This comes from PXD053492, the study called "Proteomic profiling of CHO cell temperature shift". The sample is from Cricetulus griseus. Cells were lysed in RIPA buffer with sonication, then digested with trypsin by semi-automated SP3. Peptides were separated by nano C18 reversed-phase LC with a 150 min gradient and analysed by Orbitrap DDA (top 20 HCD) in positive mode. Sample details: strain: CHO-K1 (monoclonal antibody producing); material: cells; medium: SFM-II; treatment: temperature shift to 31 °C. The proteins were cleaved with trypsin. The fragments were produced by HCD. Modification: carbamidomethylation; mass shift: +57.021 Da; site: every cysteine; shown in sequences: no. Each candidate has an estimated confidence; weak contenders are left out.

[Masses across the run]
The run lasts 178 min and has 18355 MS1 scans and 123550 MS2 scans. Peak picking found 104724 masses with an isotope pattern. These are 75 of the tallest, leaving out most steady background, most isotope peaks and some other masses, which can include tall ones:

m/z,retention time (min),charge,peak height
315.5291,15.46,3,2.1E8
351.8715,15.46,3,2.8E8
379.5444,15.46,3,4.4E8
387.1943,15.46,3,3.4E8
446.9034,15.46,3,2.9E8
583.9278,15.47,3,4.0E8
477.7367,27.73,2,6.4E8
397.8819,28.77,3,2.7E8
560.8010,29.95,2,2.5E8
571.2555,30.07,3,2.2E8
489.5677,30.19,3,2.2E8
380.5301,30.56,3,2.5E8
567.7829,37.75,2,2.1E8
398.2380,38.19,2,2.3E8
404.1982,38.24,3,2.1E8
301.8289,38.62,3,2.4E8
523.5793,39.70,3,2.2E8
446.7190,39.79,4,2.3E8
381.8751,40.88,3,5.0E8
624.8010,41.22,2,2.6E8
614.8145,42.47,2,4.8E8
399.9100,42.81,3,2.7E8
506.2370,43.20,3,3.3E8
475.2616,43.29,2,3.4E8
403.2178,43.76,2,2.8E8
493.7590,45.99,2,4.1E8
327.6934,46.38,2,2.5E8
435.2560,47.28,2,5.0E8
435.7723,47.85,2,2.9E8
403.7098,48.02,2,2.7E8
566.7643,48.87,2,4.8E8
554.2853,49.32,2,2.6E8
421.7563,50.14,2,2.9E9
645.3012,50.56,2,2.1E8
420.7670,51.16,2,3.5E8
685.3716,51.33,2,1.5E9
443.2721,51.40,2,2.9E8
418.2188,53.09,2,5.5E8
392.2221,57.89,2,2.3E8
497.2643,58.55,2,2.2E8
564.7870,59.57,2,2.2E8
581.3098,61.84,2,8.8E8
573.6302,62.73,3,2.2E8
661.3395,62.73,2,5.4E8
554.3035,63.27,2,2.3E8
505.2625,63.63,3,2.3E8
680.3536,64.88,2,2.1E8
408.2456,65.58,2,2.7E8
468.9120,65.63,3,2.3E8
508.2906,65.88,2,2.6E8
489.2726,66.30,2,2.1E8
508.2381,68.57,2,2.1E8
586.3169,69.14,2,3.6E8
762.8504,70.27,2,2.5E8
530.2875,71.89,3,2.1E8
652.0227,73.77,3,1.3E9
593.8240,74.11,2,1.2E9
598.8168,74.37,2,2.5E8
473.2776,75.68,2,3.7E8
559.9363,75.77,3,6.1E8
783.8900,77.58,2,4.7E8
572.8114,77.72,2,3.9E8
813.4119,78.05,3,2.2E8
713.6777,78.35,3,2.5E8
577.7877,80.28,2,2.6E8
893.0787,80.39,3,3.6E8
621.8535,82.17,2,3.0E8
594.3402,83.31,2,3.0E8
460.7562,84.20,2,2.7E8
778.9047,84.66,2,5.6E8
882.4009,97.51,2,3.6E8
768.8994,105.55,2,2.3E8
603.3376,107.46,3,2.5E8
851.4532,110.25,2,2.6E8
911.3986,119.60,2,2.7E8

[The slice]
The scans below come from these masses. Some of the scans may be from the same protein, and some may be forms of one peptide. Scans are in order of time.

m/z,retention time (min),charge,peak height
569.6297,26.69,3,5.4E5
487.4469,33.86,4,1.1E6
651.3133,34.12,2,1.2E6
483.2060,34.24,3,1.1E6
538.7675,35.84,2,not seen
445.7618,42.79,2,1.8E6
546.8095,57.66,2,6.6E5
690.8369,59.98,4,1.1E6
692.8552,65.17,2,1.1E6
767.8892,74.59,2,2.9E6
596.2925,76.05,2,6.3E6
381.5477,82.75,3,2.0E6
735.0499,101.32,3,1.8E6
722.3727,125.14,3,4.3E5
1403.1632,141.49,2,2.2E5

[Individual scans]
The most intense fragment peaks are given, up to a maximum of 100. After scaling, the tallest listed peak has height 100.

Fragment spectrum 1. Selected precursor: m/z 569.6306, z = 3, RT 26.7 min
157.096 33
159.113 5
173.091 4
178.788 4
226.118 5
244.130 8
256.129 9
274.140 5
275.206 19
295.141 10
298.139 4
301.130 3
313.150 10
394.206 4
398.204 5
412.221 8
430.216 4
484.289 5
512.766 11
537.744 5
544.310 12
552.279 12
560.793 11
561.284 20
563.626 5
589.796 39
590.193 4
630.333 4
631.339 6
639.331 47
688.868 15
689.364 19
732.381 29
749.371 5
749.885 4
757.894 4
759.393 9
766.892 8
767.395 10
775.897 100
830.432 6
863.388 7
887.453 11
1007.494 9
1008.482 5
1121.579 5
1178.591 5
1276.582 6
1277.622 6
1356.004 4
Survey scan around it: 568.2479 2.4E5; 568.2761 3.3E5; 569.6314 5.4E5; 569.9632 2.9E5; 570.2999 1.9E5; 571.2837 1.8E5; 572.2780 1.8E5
Peak annotations: 275.206 y2+ +KK, 544.310 y5+ +PGD, 631.339 y6+ +S, 759.393 y8+ +GA, 830.432 y9+ +A, 887.453 y10+ +G, 512.766 y11++ +H, 1121.579 y12+ +P, 561.284 y12++, 1178.591 y13+ +G, 589.796 y13++, 639.331 y14++ +V, 688.868 y15++ +V, 732.381 y16++ +S, 775.897 y17++ +S, 157.096 b2+ +GV, 244.130 b3+ +S, 1007.494 y11-NH3+, 552.279 y12-H2O++, 630.333 y14-H2O++, 766.892 y17-H2O++, 767.395 y17-NH3++, 226.118 b3-H2O+, 313.150 b4-H2O+, 412.221 b5-H2O+, 563.626 precursor-H2O+++, 256.129 internal ASP, 274.140 internal VSS, 398.204 internal PGDK, 689.364 y15++ M+1
Shortlist: {"GVSSVVGPHGAGASPGDKK": 0.99}

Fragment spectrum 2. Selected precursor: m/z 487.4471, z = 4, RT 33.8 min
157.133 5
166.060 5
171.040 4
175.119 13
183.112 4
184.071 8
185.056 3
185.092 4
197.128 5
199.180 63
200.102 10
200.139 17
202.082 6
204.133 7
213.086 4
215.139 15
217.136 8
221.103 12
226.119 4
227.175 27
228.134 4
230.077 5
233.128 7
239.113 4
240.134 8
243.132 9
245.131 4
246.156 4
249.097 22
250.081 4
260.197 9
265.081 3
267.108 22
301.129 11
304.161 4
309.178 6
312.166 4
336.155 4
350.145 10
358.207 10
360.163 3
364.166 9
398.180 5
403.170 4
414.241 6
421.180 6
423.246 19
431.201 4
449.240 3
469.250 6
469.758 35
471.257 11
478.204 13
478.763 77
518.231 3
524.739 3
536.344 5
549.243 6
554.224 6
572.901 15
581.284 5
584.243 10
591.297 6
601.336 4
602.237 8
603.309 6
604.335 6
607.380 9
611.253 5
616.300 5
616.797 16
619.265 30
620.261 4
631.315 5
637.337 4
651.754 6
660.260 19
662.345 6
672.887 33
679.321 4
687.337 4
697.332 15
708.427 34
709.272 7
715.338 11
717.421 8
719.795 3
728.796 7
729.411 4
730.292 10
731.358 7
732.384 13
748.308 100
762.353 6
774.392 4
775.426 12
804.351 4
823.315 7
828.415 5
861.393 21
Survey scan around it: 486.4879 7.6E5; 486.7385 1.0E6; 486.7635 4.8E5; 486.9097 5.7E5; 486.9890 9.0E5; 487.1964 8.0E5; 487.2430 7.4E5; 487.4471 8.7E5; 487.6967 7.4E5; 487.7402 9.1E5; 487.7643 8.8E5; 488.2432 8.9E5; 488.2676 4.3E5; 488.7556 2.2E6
Peak annotations: no assignments
Shortlist: no peptide assigned
A peptide near this m/z would explain some peaks: NDPYHPDHFNCANCGK, 4+, precursor 487.20. Ions: 204.133 y2+, 230.077 b2+, 364.166 y3+, 478.204 y4+, 549.243 y5+, 709.272 y6+, 823.315 y7+

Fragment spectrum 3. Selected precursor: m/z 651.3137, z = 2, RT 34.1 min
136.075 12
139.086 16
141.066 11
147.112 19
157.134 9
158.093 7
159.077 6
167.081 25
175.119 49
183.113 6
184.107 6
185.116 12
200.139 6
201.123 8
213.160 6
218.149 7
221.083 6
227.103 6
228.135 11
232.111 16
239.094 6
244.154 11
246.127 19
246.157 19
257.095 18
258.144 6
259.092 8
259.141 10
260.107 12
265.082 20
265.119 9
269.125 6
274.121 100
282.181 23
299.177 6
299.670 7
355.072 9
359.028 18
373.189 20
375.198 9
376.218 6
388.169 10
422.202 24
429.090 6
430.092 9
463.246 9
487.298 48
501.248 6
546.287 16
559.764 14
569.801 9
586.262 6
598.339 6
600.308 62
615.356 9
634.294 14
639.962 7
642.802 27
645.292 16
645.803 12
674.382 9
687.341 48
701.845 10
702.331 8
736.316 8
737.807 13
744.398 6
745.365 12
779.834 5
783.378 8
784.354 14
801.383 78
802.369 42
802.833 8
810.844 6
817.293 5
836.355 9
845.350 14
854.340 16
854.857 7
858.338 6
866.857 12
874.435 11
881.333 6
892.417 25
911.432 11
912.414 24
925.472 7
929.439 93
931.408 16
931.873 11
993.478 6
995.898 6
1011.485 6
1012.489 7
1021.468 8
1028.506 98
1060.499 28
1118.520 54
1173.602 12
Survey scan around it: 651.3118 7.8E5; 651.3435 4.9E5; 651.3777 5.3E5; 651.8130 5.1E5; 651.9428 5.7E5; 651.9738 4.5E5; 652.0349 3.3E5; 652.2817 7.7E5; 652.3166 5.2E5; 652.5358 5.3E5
Peak annotations: 175.119 y1+ +R, 246.157 y2+ +A, 375.198 y3+ +E, 600.308 y5+ +PQ, 687.341 y6+ +S, 801.383 y7+ +N, 929.439 y8+ +Q, 1028.506 y9+ +V, 274.121 b2+ +LC, 373.189 b3+ +V, 501.248 b4+ +Q, 158.093 y1-NH3+, 783.378 y7-H2O+, 784.354 y7-NH3+, 911.432 y8-H2O+, 912.414 y8-NH3+, 1011.485 y9-NH3+, 586.262 y10-NH3++, 246.127 a2+, 642.802 precursor-NH3++, 200.139 internal VQ-CO, 228.135 internal VQ, 232.111 internal CV-CO, 260.107 internal CV, 1012.489 y9-NH3+ M+1
Shortlist: {"LCVQNSPQEAR": 0.99}

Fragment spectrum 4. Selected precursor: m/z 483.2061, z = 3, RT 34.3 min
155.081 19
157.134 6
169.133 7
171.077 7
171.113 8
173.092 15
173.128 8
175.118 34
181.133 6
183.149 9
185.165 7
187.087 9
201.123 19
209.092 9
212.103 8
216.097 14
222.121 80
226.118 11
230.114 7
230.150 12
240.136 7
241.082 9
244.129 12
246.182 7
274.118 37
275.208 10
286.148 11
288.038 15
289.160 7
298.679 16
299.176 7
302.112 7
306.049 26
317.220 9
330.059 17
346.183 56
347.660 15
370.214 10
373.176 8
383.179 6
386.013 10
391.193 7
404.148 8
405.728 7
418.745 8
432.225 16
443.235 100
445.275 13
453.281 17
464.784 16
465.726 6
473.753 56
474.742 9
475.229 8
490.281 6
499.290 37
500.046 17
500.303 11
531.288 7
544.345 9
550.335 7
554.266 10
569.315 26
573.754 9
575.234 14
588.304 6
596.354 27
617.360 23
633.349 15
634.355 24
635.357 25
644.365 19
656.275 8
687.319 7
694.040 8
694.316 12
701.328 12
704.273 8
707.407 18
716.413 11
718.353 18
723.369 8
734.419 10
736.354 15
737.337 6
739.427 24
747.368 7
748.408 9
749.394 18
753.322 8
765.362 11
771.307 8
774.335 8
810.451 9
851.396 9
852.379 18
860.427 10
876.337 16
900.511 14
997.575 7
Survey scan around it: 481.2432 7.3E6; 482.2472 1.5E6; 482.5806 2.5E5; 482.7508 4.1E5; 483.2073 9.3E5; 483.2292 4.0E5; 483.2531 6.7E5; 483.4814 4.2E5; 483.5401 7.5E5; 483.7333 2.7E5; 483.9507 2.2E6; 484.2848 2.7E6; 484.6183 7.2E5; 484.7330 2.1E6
Peak annotations: 175.118 y1+ +R, 289.160 y3+ +GG, 346.183 y4+ +G, 443.235 y5+ +P, 222.121 y5++, 774.335 y8+ +SDE, 573.754 y11++ +DKE, 302.112 b2+ +DW, 876.337 b7+, 554.266 y6-H2O+, 274.118 a2+, 212.103 internal PGG
Shortlist: {"DWDKESDEPGGGR": 0.99}
Looks chimeric with: KNPLPPSVGVADKK, 3+, precursor 483.95. Ions: 275.208 y2+, 453.281 b4+, 550.335 b5+, 617.360 y6+, 734.419 b7+, 900.511 y9+

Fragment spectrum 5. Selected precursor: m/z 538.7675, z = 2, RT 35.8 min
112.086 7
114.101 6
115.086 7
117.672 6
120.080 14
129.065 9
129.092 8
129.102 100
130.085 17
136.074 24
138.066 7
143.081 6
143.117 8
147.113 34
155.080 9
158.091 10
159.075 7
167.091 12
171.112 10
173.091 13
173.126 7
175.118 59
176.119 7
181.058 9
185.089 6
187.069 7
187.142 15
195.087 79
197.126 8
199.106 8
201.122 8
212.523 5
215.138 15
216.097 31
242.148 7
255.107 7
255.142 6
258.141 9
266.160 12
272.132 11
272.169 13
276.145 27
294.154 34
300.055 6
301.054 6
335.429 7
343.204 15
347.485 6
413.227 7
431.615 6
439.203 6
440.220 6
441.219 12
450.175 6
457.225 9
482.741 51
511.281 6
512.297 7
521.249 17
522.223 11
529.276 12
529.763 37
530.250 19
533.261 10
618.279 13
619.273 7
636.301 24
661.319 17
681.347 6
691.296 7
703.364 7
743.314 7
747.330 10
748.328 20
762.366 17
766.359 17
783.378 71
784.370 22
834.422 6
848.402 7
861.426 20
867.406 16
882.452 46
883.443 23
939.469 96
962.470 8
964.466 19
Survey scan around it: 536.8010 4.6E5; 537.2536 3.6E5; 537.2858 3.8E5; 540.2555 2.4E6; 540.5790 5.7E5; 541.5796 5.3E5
Peak annotations: 175.118 y1+ +R, 636.301 y6+, 783.378 y7+ +F, 882.452 y8+ +V, 939.469 y9+ +G, 195.087 b2+ +HG, 294.154 b3+ +V, 441.219 b4+ +F, 158.091 y1-NH3+, 766.359 y7-NH3+, 276.145 b3-H2O+, 167.091 a2+, 266.160 a3+, 413.227 a4+, 529.763 precursor-H2O++, 530.250 precursor-NH3++, 112.086 immonium R-NH3, 120.080 immonium F
Shortlist: {"HGVFVGSSMR": 0.99}

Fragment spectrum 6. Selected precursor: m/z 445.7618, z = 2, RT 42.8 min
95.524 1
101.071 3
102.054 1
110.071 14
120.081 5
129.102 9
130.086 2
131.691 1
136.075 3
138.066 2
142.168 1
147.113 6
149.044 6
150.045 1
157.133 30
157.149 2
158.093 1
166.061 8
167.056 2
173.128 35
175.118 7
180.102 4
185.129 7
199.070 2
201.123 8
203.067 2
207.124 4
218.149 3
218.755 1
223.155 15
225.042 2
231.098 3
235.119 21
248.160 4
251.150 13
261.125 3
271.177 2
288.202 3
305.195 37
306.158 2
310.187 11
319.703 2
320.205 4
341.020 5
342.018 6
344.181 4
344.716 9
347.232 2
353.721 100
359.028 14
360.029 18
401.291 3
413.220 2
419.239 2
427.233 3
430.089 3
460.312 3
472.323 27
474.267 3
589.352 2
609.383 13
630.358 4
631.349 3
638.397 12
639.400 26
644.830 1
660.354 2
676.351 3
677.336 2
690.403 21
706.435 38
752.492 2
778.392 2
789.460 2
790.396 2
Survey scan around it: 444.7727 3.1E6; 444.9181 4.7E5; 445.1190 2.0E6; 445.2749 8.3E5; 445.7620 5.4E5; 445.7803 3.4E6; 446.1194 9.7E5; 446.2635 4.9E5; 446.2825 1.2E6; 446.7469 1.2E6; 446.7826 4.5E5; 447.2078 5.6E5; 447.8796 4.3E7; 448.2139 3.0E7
Peak annotations: 147.113 y1+ +K, 248.160 y2+ +T, 347.232 y3+ +V, 460.312 y4+ +L, 589.352 y5+ +E, 690.403 y6+ +T, 201.123 b2+ +TV, 129.102 y1-H2O+, 130.086 y1-NH3+, 173.128 a2+, 102.054 immonium E
Shortlist: {"TVTELVTK": 0.90}

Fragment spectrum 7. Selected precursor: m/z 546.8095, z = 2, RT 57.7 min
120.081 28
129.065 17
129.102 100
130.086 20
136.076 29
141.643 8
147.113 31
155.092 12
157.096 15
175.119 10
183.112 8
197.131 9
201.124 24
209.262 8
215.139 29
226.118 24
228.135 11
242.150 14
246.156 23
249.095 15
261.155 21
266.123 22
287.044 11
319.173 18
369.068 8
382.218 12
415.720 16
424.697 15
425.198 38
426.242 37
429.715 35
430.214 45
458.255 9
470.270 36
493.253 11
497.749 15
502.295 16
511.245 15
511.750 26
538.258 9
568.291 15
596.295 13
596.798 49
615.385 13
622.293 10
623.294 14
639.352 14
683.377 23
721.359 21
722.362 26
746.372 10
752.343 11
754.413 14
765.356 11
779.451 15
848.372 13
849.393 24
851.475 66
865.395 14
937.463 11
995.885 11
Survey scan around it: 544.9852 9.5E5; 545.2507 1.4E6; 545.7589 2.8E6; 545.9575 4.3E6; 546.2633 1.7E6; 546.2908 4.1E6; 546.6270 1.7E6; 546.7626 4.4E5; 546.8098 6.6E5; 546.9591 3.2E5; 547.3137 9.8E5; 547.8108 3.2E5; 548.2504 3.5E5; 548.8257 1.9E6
Peak annotations: 175.119 y1+ +R, 470.270 y4+ +PTP, 683.377 y6+ +NV, 754.413 y7+ +A, 851.475 y8+ +P, 426.242 y8++, 129.065 b2+ +GA, 242.150 b3+ +L
Shortlist: {"GALPANVPTPR": 0.99}
Looks chimeric with: HQVQIDHYLGLANK, 3+, precursor 545.96. Ions: 147.113 y1+, 261.155 y2+, 266.123 b2+, 493.253 b4+, 502.295 y5+, 615.385 y6+, 721.359 b6+

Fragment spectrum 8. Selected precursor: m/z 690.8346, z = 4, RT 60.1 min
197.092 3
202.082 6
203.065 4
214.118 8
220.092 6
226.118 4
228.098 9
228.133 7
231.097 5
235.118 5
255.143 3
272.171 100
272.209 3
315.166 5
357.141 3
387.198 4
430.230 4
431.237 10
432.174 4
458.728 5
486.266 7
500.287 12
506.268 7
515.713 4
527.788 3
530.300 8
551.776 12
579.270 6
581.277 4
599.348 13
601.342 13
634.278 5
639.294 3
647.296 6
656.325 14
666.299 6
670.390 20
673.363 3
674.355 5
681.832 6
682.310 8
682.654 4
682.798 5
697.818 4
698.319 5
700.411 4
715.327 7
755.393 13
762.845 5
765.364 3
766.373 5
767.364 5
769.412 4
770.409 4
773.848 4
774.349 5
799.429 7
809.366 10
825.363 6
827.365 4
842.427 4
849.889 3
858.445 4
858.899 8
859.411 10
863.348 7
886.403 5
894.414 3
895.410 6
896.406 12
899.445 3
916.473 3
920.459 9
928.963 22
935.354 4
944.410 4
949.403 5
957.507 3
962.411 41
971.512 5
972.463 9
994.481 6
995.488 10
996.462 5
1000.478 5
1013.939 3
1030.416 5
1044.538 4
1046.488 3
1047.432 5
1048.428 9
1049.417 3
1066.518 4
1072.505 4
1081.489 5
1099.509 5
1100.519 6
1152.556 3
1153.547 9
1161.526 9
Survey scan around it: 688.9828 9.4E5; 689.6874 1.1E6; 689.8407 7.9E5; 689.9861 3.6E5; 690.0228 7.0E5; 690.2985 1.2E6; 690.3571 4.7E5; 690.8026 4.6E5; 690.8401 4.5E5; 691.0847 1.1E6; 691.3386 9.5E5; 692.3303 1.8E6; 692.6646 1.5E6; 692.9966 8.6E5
Peak annotations: 272.171 y2+ +PR, 387.198 y3+ +D, 500.287 y4+ +I, 599.348 y5+ +V, 670.390 y6+ +A, 799.429 y7+ +E, 957.507 y9+ +GT, 1044.538 y10+ +S, 235.118 b2+ +HP, 863.348 b7+, 432.174 b7++, 962.411 b8+ +V, 773.848 b13++, 809.366 b14++ +A, 858.899 b15++ +V, 1081.489 b20++, 255.143 y2-NH3+, 842.427 y16-H2O++, 944.410 b8-H2O+, 849.889 b15-H2O++, 315.166 internal AVSG, 656.325 internal PKETEA, 774.349 b13++ M+1
Shortlist: {"HPPCQNEVPKETEAVSGTEAVIDPR": 0.99}
Looks chimeric with: VNPFRPGDSEPSSVAVGAQR, 3+, precursor 690.68. Ions: 214.118 b2+, 431.237 y4+, 530.300 y5+, 601.342 y6+, 700.411 y7+, 1099.509 b10+

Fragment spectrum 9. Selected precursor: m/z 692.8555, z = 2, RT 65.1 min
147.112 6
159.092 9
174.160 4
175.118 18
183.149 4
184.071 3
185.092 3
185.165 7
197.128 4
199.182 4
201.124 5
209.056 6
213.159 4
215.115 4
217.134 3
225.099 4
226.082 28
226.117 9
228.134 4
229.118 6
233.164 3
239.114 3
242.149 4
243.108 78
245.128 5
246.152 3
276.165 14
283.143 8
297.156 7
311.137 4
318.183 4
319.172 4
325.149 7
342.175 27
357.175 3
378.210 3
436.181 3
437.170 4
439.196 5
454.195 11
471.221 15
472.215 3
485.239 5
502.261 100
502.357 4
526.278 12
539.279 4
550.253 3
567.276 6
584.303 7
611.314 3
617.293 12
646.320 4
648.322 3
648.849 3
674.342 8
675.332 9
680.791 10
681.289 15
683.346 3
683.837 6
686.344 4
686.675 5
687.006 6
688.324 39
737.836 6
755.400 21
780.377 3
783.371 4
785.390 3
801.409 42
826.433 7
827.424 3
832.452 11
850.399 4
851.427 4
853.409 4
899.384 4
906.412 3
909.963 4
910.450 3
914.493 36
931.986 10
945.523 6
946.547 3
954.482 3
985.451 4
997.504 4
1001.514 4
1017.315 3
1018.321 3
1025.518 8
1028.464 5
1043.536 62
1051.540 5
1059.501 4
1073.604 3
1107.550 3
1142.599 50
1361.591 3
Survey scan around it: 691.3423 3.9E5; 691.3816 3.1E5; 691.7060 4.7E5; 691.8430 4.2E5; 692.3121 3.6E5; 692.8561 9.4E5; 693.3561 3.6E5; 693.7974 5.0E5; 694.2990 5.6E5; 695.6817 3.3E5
Peak annotations: 175.118 y1+ +R, 276.165 y2+ +T, 502.261 y4+ +PE, 617.293 y5+ +D, 688.324 y6+ +A, 801.409 y7+ +I, 914.493 y8+ +L, 1043.536 y9+ +E, 1142.599 y10+ +V, 243.108 b2+ +NQ, 342.175 b3+ +V, 471.221 b4+ +E, 584.303 b5+ +L, 485.239 y4-NH3+, 1025.518 y9-H2O+, 225.099 b2-H2O+, 226.082 b2-NH3+, 325.149 b3-NH3+, 454.195 b4-NH3+, 567.276 b5-NH3+, 215.115 a2+, 201.124 internal VE-CO, 228.134 internal QV, 229.118 internal VE, 357.175 internal QVE
Shortlist: {"NQVELIADPETR": 0.99}

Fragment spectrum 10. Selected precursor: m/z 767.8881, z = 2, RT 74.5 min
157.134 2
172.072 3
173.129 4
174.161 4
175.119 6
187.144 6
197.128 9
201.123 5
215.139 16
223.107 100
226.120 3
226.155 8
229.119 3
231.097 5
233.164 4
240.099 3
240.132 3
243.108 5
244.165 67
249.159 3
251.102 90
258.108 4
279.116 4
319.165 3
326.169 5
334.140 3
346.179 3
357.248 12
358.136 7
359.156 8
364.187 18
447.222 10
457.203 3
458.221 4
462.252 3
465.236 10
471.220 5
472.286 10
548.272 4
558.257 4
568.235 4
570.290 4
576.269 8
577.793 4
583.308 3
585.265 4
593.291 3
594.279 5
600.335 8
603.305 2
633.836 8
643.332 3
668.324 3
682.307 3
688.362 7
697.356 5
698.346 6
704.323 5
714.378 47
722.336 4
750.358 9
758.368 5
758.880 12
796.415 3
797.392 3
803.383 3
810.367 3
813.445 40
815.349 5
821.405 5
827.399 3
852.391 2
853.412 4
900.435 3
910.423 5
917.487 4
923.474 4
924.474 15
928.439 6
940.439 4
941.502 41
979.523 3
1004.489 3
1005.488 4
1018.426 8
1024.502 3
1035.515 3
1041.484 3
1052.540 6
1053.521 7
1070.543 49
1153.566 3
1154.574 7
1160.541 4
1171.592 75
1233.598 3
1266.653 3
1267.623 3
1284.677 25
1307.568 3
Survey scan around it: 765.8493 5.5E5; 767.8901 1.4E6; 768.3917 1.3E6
Peak annotations: 244.165 y2+ +PK, 357.248 y3+ +L, 600.335 y5+ +QD, 714.378 y6+ +N, 813.445 y7+ +V, 941.502 y8+ +Q, 1070.543 y9+ +E, 1171.592 y10+ +T, 1284.677 y11+ +L, 251.102 b2+ +SY, 364.187 b3+ +L, 465.236 b4+ +T, 594.279 b5+ +E, 722.336 b6+ +Q, 821.405 b7+ +V, 226.155 y2-H2O+, 583.308 y5-NH3+, 697.356 y6-NH3+, 796.415 y7-NH3+, 924.474 y8-NH3+, 462.252 y8-H2O++, 1052.540 y9-H2O+, 1053.521 y9-NH3+, 1154.574 y10-NH3+, 577.793 y10-NH3++, 1266.653 y11-H2O+, 633.836 y11-H2O++, 346.179 b3-H2O+, 447.222 b4-H2O+, 576.269 b5-H2O+, 704.323 b6-H2O+, 803.383 b7-H2O+, 223.107 a2+, 758.880 precursor-H2O++, 187.144 internal LT-CO, 197.128 internal LT-H2O, 201.123 internal DL-CO, 215.139 internal LT, 229.119 internal DL, 231.097 internal TE, 240.099 internal EQ-H2O, 243.108 internal NQ, 258.108 internal EQ, 326.169 internal DLP, 358.136 internal NQD, 359.156 internal TEQ, 457.203 internal VNQD, 458.221 internal TEQV, 471.220 internal EQVN
Shortlist: {"SYLTEQVNQDLPK": 0.99}

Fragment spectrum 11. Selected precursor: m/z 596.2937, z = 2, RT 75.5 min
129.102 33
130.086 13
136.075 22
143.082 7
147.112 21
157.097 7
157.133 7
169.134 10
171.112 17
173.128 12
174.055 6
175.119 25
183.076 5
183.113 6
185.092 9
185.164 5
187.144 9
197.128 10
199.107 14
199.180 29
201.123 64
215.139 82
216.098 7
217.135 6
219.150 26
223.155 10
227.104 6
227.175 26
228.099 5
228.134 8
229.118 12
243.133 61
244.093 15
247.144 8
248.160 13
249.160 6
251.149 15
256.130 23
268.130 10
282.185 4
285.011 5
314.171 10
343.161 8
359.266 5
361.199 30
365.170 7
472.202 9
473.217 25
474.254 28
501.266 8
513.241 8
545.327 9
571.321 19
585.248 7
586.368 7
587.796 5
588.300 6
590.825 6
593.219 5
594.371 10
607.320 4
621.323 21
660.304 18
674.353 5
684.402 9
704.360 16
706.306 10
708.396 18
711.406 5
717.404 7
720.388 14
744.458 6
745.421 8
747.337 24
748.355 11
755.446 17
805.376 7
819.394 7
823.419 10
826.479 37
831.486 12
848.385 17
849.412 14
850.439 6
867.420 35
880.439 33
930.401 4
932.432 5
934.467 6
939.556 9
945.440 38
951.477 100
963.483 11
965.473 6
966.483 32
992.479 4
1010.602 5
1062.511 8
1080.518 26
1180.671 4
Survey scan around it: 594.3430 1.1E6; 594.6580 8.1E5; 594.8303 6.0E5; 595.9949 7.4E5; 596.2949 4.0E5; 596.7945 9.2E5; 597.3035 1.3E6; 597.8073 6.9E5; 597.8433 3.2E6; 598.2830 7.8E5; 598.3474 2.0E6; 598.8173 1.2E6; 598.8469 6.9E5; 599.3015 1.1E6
Peak annotations: 175.119 y1+ +R, 361.199 y2+ +W, 660.304 y5+ +PSD, 747.337 y6+ +S, 848.385 y7+ +T, 945.440 y8+ +P, 473.217 y8++, 247.144 b2+ +VF, 365.170 y6-H2O++, 219.150 a2+
Shortlist: {"VFPTSPSDWR": 0.85}

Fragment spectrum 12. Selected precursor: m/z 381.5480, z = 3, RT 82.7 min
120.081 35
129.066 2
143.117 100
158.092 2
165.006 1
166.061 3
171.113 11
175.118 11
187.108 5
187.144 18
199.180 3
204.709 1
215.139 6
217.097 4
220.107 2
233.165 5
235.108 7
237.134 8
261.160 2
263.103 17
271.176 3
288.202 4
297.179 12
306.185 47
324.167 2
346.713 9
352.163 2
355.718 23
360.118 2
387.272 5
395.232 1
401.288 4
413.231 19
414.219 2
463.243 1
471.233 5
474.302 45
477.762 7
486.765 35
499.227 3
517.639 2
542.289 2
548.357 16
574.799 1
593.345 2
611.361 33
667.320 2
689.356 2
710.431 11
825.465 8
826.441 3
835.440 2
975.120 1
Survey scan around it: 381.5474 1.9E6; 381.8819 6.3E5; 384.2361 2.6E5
Peak annotations: 175.118 y1+ +R, 288.202 y2+ +L, 387.272 y3+ +V, 474.302 y4+ +S, 611.361 y5+ +H, 306.185 y5++, 710.431 y6+ +V, 355.718 y6++, 413.231 y7++ +D, 486.765 y8++ +F, 171.113 b2+ +GL, 158.092 y1-NH3+, 271.176 y2-NH3+, 593.345 y5-H2O+, 297.179 y5-H2O++, 346.713 y6-H2O++, 477.762 y8-H2O++, 143.117 a2+, 187.108 internal SV, 233.165 internal LF-CO, 235.108 internal FD-CO, 237.134 internal VH, 261.160 internal LF, 263.103 internal FD, 324.167 internal VHS, 352.163 internal DVH, 499.227 internal FDVH, 120.081 immonium F
Shortlist: {"GLFDVHSVLR": 0.99}

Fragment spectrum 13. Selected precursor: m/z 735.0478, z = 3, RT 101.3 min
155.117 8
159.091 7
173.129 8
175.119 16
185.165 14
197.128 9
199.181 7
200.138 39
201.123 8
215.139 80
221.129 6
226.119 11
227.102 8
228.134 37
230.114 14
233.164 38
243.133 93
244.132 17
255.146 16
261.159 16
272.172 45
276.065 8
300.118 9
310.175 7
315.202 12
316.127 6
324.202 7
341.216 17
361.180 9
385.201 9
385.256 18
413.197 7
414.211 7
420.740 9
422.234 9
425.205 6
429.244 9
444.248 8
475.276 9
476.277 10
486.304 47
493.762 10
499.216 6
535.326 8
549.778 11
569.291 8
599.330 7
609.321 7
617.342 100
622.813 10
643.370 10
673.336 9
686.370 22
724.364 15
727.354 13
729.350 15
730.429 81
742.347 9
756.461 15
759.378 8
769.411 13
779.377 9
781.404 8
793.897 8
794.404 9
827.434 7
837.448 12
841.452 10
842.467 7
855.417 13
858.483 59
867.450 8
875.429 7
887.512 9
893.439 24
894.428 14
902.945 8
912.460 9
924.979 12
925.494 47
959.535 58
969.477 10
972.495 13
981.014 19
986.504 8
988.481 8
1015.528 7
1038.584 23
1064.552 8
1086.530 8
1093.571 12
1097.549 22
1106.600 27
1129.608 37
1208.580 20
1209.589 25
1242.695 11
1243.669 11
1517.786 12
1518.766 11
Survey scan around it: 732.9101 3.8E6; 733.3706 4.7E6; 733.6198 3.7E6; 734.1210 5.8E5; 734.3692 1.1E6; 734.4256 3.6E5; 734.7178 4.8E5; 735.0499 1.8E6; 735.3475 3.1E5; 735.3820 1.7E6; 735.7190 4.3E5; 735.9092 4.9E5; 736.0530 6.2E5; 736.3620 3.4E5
Peak annotations: 175.119 y1+ +R, 272.172 y2+ +P, 385.256 y3+ +L, 486.304 y4+ +T, 617.342 y5+ +M, 730.429 y6+ +L, 858.483 y7+ +Q, 959.535 y8+ +T, 1106.600 y9+ +F, 1517.786 y13+, 759.378 y13++, 981.014 y17++, 243.133 b2+ +LE, 599.330 b5+ +IDK, 686.370 b6+ +S, 912.460 b8+ +PE, 969.477 b9+ +G, 1097.549 b10+ +Q, 622.813 b11++ +F, 673.336 b12++ +T, 793.897 b14++ +QL, 255.146 y2-NH3+, 841.452 y7-NH3+, 420.740 y7-H2O++, 609.321 y10-NH3++, 794.404 y14-NH3++, 972.495 y17-NH3++, 215.139 a2+, 227.102 internal PE, 230.114 internal TQ
Shortlist: {"LEIDKSPEGQFTQLMTLPR": 0.99}
Looks chimeric with: NLINQMLTINPAK, 2+, precursor 735.41. Ions: 228.134 b2+, 315.202 y3+, 341.216 b3+, 429.244 y4+, 756.461 y7+, 1129.608 y10+

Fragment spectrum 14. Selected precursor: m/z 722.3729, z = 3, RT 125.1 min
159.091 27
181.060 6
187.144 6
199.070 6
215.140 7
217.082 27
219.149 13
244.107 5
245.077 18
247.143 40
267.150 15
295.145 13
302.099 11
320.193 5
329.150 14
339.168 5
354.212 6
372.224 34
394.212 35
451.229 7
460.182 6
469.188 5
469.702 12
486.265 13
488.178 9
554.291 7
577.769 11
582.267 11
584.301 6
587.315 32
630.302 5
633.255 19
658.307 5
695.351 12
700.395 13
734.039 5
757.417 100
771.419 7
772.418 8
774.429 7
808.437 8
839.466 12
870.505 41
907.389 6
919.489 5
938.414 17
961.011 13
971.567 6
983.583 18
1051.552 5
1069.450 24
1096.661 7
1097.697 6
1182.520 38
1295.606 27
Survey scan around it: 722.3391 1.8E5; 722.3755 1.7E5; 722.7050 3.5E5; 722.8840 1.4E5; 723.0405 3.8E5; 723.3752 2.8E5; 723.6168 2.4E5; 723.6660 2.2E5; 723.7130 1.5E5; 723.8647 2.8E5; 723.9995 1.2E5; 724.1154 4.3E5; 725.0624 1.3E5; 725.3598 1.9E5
Peak annotations: 372.224 y4+, 486.265 y5+ +N, 587.315 y6+ +T, 700.395 y7+ +I, 757.417 y8+ +G, 870.505 y9+ +L, 983.583 y10+ +I, 1096.661 y11+ +L, 839.466 y16++, 961.011 y18++ +GW, 245.077 b2+ +DE, 302.099 b3+ +G, 488.178 b4+ +W, 938.414 b8+, 469.702 b8++, 1069.450 b9+ +M, 1182.520 b10+ +L, 1295.606 b11+ +I, 354.212 y4-H2O+, 217.082 a2+, 460.182 a4+, 187.144 internal IT-CO, 215.140 internal IT, 244.107 internal GW, 451.229 internal LAEH, 469.188 internal AEHM, 159.091 immonium W
Shortlist: {"DEGWLAEHMLILGITNPAGK": 0.99}

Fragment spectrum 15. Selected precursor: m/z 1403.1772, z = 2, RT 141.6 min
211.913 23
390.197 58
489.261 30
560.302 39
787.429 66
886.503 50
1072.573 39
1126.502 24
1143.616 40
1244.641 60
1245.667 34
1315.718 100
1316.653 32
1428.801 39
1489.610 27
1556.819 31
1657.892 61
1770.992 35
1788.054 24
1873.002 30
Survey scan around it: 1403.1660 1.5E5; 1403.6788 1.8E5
Peak annotations: no assignments
Shortlist: unidentified

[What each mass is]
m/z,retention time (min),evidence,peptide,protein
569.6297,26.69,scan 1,GVSSVVGPHGAGASPGDKK,Dis3l2
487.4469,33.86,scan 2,unknown,-
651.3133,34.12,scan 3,LCVQNSPQEAR,Cleavage stimulation factor subunit 2 (A0A061HV68)
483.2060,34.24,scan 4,DWDKESDEPGGGR,RRP15-like protein (G3GRE9)
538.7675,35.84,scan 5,HGVFVGSSMR,"Phosphoenolpyruvate carboxykinase [GTP], mitochondrial (A0A8C2QNK4)"
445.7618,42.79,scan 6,TVTELVTK,Ftsj3
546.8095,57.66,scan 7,GALPANVPTPR,Cleavage stimulation factor subunit 2 (A0A061HV68)
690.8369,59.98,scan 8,HPPCQNEVPKETEAVSGTEAVIDPR,Ftsj3
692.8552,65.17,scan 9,NQVELIADPETR,Pnkp
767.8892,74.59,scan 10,SYLTEQVNQDLPK,"Phosphoenolpyruvate carboxykinase [GTP], mitochondrial (A0A8C2QNK4)"
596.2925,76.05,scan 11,VFPTSPSDWR,Pnkp
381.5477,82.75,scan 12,GLFDVHSVLR,Cd276
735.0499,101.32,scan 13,LEIDKSPEGQFTQLMTLPR,Tamm41
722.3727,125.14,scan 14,DEGWLAEHMLILGITNPAGK,"Phosphoenolpyruvate carboxykinase [GTP], mitochondrial (A0A8C2QNK4)"
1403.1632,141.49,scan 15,unknown,-

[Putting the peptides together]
- Scans 3 and 7: 2 peptides of Cleavage stimulation factor subunit 2 (H671_xg19947, A0A061HV68). These scans cover residues 149-159 and 307-317 of its 580 residues.
- Scans 5, 10 and 14: 3 peptides of Phosphoenolpyruvate carboxykinase [GTP], mitochondrial (A0A8C2QNK4). These scans cover residues 302-321, 497-506 and 639-651 of its 667 residues.
- Scans 6 and 8: 2 peptides of pre-rRNA processing protein FTSJ3 (Ftsj3, G3HCU9). These scans cover residues 226-233 and 567-591 of its 830 residues.
- Scans 9 and 11: 2 peptides of Bifunctional polynucleotide phosphatase/kinase (Pnkp, G3I715). These scans cover residues 49-60 and 184-193 of its 522 residues.